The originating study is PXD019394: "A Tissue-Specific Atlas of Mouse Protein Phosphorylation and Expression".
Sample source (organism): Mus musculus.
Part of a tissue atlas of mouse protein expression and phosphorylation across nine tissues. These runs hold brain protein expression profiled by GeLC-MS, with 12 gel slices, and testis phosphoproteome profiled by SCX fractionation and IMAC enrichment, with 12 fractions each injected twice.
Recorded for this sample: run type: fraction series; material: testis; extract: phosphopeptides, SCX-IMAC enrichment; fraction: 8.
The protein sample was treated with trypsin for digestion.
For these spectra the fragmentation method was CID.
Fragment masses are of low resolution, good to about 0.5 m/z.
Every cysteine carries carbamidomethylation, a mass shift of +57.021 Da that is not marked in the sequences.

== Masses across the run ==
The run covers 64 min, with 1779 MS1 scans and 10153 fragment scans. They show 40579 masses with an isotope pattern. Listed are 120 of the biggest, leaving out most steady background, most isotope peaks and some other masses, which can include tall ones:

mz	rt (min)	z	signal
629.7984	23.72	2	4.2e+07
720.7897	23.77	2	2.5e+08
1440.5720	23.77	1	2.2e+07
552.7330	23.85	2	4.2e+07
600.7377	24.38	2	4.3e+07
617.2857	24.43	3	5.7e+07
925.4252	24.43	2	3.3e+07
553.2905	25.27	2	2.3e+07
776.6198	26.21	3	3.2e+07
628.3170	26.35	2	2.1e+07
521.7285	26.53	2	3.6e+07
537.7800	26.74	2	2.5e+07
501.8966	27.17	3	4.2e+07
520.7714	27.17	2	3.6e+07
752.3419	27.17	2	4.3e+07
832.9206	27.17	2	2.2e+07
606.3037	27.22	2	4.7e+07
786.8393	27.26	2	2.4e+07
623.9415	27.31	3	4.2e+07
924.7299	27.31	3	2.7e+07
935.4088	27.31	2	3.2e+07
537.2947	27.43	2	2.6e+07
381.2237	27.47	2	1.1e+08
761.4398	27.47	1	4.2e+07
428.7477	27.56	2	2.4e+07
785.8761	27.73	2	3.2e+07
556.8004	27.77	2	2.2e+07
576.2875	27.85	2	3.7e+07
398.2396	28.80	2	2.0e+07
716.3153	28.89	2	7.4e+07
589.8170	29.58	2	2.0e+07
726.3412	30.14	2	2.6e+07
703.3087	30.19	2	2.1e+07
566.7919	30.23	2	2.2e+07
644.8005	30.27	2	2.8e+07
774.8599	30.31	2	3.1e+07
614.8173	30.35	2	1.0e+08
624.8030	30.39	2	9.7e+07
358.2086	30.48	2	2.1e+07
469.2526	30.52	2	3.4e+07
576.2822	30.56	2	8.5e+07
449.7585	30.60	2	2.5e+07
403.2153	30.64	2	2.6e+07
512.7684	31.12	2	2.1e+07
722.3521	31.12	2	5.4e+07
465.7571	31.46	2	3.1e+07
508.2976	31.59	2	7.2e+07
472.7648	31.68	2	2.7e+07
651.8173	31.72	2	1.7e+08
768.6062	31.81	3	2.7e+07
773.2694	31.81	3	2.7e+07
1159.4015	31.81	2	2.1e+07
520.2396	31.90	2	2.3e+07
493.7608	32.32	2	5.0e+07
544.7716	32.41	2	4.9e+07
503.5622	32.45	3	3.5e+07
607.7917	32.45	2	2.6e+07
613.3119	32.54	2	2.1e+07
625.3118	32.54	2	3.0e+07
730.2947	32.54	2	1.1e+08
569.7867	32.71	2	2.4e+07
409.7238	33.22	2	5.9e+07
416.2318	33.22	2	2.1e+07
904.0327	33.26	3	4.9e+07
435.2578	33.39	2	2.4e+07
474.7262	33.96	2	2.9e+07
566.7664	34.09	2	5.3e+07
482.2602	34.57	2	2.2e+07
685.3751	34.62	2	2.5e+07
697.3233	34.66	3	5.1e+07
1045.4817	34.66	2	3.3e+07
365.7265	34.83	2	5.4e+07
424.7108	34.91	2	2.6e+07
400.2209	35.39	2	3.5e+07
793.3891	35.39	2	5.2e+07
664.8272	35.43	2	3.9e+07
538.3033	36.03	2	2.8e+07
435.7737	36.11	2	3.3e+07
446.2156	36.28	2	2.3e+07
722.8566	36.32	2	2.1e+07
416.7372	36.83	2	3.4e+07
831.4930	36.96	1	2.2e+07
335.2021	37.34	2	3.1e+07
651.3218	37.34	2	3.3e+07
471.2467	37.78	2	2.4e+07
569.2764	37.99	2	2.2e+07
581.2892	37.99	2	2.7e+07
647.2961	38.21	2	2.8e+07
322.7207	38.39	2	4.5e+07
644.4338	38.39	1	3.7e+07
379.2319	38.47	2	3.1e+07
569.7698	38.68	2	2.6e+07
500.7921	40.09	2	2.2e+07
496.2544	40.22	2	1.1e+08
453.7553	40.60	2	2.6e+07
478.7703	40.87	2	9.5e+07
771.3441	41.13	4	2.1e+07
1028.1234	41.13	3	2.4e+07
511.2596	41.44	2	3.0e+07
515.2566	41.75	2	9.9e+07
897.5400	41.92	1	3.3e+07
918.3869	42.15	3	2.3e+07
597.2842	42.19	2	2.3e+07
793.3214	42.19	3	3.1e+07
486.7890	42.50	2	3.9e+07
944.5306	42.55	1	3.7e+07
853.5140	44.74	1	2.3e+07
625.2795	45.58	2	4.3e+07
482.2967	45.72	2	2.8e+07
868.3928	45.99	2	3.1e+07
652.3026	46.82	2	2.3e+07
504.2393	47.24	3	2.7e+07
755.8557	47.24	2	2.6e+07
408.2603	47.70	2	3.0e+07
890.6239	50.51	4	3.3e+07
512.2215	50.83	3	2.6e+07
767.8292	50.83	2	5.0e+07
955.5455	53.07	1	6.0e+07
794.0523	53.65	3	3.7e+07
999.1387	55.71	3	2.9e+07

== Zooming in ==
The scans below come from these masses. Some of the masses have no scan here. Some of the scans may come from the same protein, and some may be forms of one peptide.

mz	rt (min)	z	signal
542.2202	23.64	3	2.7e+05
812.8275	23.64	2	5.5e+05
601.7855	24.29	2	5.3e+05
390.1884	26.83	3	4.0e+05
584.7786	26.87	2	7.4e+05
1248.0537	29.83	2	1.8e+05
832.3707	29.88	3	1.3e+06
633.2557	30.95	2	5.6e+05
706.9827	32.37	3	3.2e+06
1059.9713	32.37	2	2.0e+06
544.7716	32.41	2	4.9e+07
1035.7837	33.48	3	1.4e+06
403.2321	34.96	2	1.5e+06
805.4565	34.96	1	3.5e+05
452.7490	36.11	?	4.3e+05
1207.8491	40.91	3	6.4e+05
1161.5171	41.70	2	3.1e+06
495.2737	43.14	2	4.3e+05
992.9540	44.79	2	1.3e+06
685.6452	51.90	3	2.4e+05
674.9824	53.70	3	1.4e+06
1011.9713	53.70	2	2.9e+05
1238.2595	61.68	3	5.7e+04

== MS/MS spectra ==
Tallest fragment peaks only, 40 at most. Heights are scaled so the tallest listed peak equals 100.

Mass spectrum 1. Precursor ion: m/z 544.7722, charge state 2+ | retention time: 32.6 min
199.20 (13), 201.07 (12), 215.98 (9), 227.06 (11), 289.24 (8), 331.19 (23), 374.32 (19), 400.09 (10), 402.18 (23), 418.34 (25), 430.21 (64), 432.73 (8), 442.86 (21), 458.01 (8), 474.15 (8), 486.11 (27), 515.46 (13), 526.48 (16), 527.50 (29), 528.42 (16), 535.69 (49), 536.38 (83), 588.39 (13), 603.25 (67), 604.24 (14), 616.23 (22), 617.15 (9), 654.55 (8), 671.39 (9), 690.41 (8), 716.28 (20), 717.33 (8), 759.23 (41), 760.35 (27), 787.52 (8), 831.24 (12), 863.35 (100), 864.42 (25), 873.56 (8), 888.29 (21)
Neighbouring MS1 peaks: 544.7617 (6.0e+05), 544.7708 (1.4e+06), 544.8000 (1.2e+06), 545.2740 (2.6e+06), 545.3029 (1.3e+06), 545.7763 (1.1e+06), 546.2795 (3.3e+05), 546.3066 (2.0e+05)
Ranking: none found

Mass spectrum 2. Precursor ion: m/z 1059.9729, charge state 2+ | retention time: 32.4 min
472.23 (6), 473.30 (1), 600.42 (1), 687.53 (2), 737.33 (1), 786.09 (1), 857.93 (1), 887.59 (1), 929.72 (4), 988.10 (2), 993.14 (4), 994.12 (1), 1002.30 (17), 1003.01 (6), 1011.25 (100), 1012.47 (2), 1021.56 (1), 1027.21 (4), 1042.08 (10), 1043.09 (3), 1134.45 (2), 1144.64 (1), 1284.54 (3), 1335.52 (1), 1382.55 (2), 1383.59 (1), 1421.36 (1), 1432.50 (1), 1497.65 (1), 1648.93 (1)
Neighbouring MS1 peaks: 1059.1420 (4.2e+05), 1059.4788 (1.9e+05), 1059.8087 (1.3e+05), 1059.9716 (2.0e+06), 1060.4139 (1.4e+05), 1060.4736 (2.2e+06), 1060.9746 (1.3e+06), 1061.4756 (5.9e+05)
Ranking:
1. FNGSSEDAS[Phospho]QETVSKPSLR [high]
Protein: DNA replication licensing factor MCM6 (Mcm6, P97311)
Labelled peaks:
472.23 y4
600.42 y5
887.59 y8
929.72 y17++
737.33 b7
1432.50 b13
1284.54 y12-H3PO4
1134.45 b11-H3PO4
1011.25 precursor-H3PO4++
473.30 y4 13C

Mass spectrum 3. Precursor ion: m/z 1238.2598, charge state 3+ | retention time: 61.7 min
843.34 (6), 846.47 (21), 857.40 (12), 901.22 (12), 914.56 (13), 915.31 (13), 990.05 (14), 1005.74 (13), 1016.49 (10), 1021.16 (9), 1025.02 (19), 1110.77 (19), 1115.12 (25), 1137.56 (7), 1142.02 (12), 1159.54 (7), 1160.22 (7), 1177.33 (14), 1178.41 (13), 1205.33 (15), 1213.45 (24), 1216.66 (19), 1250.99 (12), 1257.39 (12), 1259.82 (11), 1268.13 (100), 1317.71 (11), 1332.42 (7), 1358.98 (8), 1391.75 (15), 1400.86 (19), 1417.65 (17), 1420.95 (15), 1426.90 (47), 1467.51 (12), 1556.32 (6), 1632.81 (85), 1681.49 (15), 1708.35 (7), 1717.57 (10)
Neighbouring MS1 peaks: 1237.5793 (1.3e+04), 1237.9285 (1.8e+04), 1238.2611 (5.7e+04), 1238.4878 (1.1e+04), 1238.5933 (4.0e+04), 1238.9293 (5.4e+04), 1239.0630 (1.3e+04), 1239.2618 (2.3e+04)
Ranking: unidentified

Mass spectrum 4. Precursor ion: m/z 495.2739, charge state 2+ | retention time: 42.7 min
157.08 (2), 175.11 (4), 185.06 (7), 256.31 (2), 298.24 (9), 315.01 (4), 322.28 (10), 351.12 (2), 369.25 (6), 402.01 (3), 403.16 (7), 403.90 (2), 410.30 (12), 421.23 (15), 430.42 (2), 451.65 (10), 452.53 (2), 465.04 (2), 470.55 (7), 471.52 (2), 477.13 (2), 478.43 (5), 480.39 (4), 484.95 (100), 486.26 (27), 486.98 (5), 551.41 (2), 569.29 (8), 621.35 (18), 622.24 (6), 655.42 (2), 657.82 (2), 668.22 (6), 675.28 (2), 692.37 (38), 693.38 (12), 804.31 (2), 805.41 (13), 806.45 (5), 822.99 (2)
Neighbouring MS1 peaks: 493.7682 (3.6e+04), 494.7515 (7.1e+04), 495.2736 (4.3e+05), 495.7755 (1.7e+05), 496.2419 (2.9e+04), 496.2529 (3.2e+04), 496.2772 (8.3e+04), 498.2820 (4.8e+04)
Ranking:
1. SPIAEAVFR [high]
Protein: Low molecular weight phosphotyrosine protein phosphatase (Acp1, Q9D358)
Labelled peaks:
175.11 y1
322.28 y2
421.23 y3
621.35 y5
692.37 y6
805.41 y7
451.65 y8++
185.06 b2
298.24 b3
369.25 b4
569.29 b6
668.22 b7
351.12 b4-H2O
480.39 b5-H2O
551.41 b6-H2O
486.26 precursor-H2O++
622.24 y5 13C
693.38 y6 13C
806.45 y7 13C

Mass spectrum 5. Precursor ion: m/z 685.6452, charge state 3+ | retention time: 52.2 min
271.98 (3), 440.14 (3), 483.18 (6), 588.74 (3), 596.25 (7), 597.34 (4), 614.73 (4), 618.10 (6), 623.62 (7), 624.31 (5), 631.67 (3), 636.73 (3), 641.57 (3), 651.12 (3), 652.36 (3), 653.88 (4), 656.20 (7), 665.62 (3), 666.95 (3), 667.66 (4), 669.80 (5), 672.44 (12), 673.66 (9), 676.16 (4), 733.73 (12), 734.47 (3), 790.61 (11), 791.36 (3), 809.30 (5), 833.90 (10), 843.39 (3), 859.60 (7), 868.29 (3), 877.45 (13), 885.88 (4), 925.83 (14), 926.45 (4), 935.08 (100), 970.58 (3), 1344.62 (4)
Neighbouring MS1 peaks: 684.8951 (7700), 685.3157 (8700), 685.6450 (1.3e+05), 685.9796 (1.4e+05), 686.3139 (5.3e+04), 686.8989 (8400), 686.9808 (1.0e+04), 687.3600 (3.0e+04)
Ranking:
1. SVDSSLCDLLRDPSAS[Phospho]PR [medium]
2. SVDSSLCDLLRDPS[Phospho]ASPR [very low]
Protein: Rho guanine nucleotide exchange factor 10 (Arhgef10, Q8C033)
Labelled peaks (top candidate):
271.98 y2
809.30 y7
483.18 y8++
653.88 y11++
733.73 y12++
790.61 y13++
833.90 y14++
877.45 y15++
935.08 y16++
791.36 y7-H2O
885.88 y16-H3PO4++
925.83 y16-H2O++
1344.62 b12-NH3
672.44 b12-H2O++
843.39 b16-H3PO4++

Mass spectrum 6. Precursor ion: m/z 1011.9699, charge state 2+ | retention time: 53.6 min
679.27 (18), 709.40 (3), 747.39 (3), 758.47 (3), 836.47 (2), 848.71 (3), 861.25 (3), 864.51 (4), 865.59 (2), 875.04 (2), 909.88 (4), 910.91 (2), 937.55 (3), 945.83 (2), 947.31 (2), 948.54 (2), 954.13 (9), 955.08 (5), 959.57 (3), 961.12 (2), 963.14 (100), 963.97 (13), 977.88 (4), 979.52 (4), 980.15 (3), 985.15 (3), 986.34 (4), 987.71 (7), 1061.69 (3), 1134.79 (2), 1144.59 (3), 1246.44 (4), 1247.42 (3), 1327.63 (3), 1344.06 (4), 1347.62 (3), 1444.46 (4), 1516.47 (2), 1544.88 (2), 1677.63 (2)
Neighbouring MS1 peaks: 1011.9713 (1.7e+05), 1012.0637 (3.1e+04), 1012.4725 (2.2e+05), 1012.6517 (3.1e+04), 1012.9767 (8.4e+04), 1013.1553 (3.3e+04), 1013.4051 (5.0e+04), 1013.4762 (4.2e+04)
Ranking:
1. FGGFVAWNS[Phospho]LGQPHVNGR [high]
Protein: Protein phosphatase Mn(2+)-dependent 1K (Ppm1k, Q8BXN7)
Labelled peaks:
679.27 y6
864.51 y8
1144.59 y10
758.47 y13++
909.88 y16++
1677.63 b15
959.57 y9-H2O
709.40 y13-H3PO4++
747.39 b7-H2O
1061.69 b10-H3PO4
1327.63 b12-NH3
963.14 precursor-H3PO4++
865.59 y8 13C

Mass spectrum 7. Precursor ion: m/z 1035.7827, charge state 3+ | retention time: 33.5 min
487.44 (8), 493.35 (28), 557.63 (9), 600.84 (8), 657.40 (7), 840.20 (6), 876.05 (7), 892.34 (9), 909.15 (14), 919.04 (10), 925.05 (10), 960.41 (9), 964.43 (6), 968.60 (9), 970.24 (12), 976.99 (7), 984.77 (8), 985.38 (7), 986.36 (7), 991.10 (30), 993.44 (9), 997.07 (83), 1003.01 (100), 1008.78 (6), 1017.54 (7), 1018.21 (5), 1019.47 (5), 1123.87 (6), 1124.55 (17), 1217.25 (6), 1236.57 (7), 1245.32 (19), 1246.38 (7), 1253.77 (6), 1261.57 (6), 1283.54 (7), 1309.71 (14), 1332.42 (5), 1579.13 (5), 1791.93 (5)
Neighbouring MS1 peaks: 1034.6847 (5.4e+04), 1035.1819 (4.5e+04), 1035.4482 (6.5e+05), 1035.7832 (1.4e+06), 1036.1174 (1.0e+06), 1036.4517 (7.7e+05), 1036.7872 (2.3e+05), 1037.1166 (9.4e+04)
Ranking:
1. ALEEGDGSVSGSS[Phospho]PRS[Phospho]DISQPASQDGVRR via the M+1 peak [low]
2. ALEEGDGSVS[Phospho]GSSPRS[Phospho]DISQPASQDGVRR via the M+1 peak [very low]
3. ALEEGDGSVS[Phospho]GSS[Phospho]PRSDISQPASQDGVRR via the M+1 peak [very low]
4. ALEEGDGSVSGS[Phospho]S[Phospho]PRSDISQPASQDGVRR via the M+1 peak [very low]
Protein: Formin-binding protein 4 (Fnbp4, Q6ZQ03)
Labelled peaks (top candidate):
487.44 y4
985.38 y9
493.35 y9++
557.63 y10++
600.84 y11++
657.40 y12++
925.05 y16++
1008.78 y17++
1123.87 y20++
1217.25 y22++
1245.32 y23++
1309.71 b25++
876.05 y16-H3PO4++
1236.57 y23-H2O++
968.60 y9-NH3 or y27-NH3+++
1003.01 precursor-H3PO4+++

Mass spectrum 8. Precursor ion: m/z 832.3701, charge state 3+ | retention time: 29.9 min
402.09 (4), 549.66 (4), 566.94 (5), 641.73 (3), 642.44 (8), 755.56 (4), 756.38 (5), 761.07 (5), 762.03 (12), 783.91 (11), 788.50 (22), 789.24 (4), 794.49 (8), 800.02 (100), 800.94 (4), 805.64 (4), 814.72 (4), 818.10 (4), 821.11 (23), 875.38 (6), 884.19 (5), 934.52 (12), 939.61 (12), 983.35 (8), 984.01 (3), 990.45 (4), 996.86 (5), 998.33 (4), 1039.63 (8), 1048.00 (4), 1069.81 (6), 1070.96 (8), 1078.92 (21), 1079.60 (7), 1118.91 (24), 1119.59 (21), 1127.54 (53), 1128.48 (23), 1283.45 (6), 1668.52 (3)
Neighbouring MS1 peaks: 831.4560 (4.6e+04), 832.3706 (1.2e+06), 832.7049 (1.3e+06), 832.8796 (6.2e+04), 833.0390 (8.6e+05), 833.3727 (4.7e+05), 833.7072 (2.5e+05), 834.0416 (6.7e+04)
Ranking:
1. IQCQAQQENLSGNNDEVS[Phospho]PKR [fairly high]
Protein: Serine/threonine-protein kinase ATR (Atr, Q9JKK8)
Labelled peaks:
755.56 y13++
884.19 y15++
983.35 y17++
1127.54 y19++
402.09 b3
549.66 y10-H3PO4++
934.52 y17-H3PO4++
1078.92 y19-H3PO4++
762.03 y20-H3PO4+++
1118.91 y19-H2O++ or y19-NH3++
800.02 precursor-H3PO4+++

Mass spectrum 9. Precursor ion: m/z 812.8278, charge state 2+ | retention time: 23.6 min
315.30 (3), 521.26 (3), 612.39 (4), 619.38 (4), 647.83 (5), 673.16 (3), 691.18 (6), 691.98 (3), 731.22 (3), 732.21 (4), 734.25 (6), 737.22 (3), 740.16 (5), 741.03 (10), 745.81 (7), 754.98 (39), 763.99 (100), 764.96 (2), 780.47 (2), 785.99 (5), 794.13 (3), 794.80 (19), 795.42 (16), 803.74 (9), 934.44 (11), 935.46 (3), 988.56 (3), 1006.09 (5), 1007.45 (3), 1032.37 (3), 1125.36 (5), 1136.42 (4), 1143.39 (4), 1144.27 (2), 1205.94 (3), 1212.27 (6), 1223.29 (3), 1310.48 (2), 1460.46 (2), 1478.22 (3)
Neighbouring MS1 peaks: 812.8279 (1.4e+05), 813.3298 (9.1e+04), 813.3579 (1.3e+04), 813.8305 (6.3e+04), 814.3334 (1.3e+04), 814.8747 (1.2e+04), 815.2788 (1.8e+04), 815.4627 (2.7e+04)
Ranking:
1. GSGEASSDSIDHS[Phospho]PAK [high]
Protein: Histone-lysine N-methyltransferase SUV39H2 (Suv39h2, Q9EQQ0)
Labelled peaks:
315.30 y3
619.38 y5
734.25 y6
934.44 y8
1136.42 y10
1223.29 y11
612.39 y11++
647.83 y12++
741.03 y14++
691.18 b8
1143.39 b12
1310.48 b13
521.26 y5-H3PO4
1032.37 y9-NH3
673.16 b8-H2O
1212.27 b13-H3PO4
1460.46 b15-H2O
763.99 precursor-H3PO4++
803.74 precursor-H2O++
935.46 y8 13C
1144.27 b12 13C

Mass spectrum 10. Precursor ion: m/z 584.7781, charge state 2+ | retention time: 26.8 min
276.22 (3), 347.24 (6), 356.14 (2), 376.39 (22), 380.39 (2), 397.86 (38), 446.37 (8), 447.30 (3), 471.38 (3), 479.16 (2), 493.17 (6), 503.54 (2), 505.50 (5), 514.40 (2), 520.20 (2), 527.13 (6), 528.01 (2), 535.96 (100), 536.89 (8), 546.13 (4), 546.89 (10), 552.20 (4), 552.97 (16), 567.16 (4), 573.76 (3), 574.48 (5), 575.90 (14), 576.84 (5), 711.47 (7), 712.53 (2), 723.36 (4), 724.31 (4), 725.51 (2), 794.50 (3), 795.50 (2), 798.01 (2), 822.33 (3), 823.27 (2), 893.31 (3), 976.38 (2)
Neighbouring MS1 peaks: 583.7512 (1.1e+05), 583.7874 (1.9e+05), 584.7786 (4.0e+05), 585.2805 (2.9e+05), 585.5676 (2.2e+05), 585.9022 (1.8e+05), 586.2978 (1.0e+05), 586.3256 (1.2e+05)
Ranking:
1. LYT[Phospho]HQVATR [high]
Protein: Cyclin-dependent kinase 20 (Cdk20, Q9JHU3)
Labelled peaks:
276.22 y2
347.24 y3
446.37 y4
574.48 y5
711.47 y6
723.36 b5
822.33 b6
893.31 b7
794.50 y7-H3PO4
397.86 y7-H3PO4++
795.50 b7-H3PO4
535.96 precursor-H3PO4++
575.90 precursor-H2O++
712.53 y6 13C
823.27 b6 13C

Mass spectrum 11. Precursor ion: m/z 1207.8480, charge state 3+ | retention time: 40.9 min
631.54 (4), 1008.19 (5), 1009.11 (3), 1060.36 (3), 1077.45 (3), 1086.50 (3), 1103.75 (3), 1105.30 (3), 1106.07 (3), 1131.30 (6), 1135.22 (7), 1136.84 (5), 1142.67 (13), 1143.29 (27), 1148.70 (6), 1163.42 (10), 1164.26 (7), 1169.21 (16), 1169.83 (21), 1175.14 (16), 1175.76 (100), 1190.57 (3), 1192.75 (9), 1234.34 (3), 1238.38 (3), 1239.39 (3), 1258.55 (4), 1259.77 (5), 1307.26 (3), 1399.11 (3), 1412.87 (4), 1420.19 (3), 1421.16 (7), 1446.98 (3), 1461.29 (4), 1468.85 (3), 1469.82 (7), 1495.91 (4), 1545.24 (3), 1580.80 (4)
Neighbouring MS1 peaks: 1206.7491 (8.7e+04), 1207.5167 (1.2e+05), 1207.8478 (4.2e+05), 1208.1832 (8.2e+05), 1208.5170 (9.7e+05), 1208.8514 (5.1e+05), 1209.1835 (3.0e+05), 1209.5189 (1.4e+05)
Ranking:
1. MESLGS[Phospho]PRTEEDRENTQIDDTEPLS[Phospho]PVSNSK [low]
2. MES[Phospho]LGSPRTEEDRENTQIDDTEPLS[Phospho]PVSNSK [very low]
3. MESLGSPRT[Phospho]EEDRENTQIDDTEPLS[Phospho]PVSNSK [very low]
Protein: TP53-binding protein 1 (Tp53bp1, P70399), if the peptide is right
Labelled peaks (top candidate):
631.54 y6
1468.85 y13
1163.42 y20++
1135.22 b19++
1192.75 b20++
1258.55 b22-H3PO4++
1307.26 b23-H3PO4++
1495.91 b26-H3PO4++

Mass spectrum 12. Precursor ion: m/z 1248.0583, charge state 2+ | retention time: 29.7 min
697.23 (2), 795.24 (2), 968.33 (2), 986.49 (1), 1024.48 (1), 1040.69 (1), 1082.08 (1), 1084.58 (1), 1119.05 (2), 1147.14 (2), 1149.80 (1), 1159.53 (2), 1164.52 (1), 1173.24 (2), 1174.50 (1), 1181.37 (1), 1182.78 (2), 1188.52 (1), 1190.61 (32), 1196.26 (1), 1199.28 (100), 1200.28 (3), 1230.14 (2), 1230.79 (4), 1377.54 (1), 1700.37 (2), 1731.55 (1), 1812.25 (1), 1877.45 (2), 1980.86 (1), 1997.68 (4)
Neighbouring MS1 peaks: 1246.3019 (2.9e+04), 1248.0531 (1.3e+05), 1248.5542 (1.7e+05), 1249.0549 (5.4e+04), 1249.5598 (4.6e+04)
Ranking:
1. IQCQAQQENLSGNNDEVS[Phospho]PKR [fairly high]
Protein: Serine/threonine-protein kinase ATR (Atr, Q9JKK8)
Labelled peaks:
795.24 y6
697.23 y6-H3PO4
1997.68 b18-H3PO4
1199.28 precursor-H3PO4++

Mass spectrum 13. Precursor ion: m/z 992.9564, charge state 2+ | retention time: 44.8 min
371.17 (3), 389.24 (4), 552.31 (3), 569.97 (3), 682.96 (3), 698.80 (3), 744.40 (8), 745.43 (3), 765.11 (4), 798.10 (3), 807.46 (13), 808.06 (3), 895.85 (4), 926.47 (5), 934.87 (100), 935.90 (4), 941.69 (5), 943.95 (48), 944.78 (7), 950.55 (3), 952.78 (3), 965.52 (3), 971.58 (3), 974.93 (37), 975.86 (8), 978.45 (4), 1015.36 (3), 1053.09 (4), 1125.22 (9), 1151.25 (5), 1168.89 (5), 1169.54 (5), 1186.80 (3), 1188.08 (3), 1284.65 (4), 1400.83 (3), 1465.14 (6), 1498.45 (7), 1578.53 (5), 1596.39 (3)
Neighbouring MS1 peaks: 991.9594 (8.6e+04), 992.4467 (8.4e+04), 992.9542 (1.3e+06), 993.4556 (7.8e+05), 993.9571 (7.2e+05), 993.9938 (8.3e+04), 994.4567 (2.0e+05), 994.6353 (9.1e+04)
Ranking:
1. EIESEIDS[Phospho]EEELINKK [medium]
Protein: DNA replication licensing factor MCM6 (Mcm6, P97311), if the peptide is right
Labelled peaks:
389.24 y3
744.40 y6
1169.54 y9
1284.65 y10
807.46 y13++
371.17 y3-H2O
965.52 b8-H2O
1578.53 b13-H2O
943.95 precursor-H3PO4++
745.43 y6 13C

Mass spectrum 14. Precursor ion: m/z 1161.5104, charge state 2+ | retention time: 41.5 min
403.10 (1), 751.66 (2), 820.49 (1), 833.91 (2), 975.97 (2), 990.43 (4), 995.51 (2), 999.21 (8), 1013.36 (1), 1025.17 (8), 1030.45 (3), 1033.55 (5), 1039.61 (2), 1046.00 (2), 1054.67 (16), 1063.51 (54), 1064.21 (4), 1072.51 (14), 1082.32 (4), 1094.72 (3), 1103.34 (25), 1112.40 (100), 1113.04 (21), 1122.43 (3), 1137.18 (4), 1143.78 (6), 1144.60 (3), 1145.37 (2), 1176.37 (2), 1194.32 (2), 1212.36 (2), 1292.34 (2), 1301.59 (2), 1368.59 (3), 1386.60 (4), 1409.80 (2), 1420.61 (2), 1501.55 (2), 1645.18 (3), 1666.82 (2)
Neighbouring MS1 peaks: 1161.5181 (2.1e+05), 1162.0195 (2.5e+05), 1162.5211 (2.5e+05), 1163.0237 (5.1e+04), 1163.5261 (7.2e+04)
Ranking:
1. SAS[Phospho]QS[Phospho]SLDKLDQELKEQQK [low]
2. SAS[Phospho]QSS[Phospho]LDKLDQELKEQQK [very low]
3. SASQS[Phospho]S[Phospho]LDKLDQELKEQQK [very low]
Protein: C-Jun-amino-terminal kinase-interacting protein 4 (Spag9, Q58A65)
Labelled peaks (top candidate):
403.10 y3
1030.45 y8
1386.60 y11
751.66 y12++
999.21 y16++
1082.32 y17++
1064.21 b9
1292.34 b11
1368.59 y11-H2O
1033.55 y17-H3PO4++
1194.32 b11-H3PO4
1112.40 precursor-H3PO4++

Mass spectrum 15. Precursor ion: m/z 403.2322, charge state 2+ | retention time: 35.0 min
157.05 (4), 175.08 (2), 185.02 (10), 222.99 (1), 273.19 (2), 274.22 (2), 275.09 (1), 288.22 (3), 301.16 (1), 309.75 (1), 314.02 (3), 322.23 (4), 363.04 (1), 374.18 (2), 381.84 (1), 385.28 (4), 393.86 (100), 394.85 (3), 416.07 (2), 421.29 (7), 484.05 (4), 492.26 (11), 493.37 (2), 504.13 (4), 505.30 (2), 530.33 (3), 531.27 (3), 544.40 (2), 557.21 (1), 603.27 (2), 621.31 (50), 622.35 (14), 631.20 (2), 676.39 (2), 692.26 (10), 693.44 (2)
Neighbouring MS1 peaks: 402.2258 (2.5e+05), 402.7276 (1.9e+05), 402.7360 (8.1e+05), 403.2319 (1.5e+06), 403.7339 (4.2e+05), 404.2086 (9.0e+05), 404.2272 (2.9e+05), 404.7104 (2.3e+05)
Compared with scan 4, the neutral mass is about 184.08 Da lighter. Shared peaks include that scan's y2, y3, y5 and y6. Moved by the same mass: scan 4's b4 to 185.02 (b2 here), b6 to 385.28 (b4 here), b7 to 484.05 (b5 here).
Ranking:
1. IAEAVFR [high]
Protein: Low molecular weight phosphotyrosine protein phosphatase (Acp1, Q9D358)
Labelled peaks:
322.23 y2
421.29 y3
492.26 y4
621.31 y5
692.26 y6
185.02 b2
314.02 b3
385.28 b4
484.05 b5
631.20 b6
393.86 precursor-H2O++
493.37 y4 13C
622.35 y5 13C
693.44 y6 13C

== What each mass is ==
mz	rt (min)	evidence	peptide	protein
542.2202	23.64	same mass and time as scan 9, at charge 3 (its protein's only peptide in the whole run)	GSGEASSDSIDHS[Phospho]PAK	Suv39h2 (rests on one peptide)
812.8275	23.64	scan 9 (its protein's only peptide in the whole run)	GSGEASSDSIDHS[Phospho]PAK	Suv39h2 (rests on one peptide)
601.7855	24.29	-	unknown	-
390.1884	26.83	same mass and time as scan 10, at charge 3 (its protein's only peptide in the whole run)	LYT[Phospho]HQVATR	Cdk20 (rests on one peptide)
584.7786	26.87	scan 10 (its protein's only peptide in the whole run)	LYT[Phospho]HQVATR	Cdk20 (rests on one peptide)
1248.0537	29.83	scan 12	IQCQAQQENLSGNNDEVS[Phospho]PKR	Atr
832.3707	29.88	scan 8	IQCQAQQENLSGNNDEVS[Phospho]PKR	Atr
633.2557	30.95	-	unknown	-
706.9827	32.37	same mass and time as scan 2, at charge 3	FNGSSEDAS[Phospho]QETVSKPSLR	Mcm6
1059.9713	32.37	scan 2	FNGSSEDAS[Phospho]QETVSKPSLR	Mcm6
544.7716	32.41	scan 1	unknown	-
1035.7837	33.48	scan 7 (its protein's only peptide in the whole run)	ALEEGDGSVSGSS[Phospho]PRS[Phospho]DISQPASQDGVRR via the M+1 peak (site uncertain)	Fnbp4 (rests on one peptide)
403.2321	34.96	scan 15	IAEAVFR	Acp1
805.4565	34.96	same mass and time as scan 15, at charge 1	IAEAVFR	Acp1
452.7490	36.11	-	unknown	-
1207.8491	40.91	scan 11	MESLGS[Phospho]PRTEEDRENTQIDDTEPLS[Phospho]PVSNSK (uncertain)	Tp53bp1, if the peptide is right
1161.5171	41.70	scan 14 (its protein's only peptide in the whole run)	SAS[Phospho]QS[Phospho]SLDKLDQELKEQQK (site uncertain)	Spag9 (rests on one peptide)
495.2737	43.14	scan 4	SPIAEAVFR	Acp1
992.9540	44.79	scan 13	EIESEIDS[Phospho]EEELINKK (uncertain)	Mcm6, if the peptide is right
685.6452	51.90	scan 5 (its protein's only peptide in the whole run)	SVDSSLCDLLRDPSAS[Phospho]PR (site uncertain)	Arhgef10 (rests on one peptide)
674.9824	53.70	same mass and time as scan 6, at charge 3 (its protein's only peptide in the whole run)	FGGFVAWNS[Phospho]LGQPHVNGR	Ppm1k (rests on one peptide)
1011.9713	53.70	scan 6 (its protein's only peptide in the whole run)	FGGFVAWNS[Phospho]LGQPHVNGR	Ppm1k (rests on one peptide)
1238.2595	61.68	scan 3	unknown	-

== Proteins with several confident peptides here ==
- Scans 4 and 15: 2 peptides of Low molecular weight phosphotyrosine protein phosphatase (Acp1, Q9D358). These scans cover residues 20-28 of its 158 residues.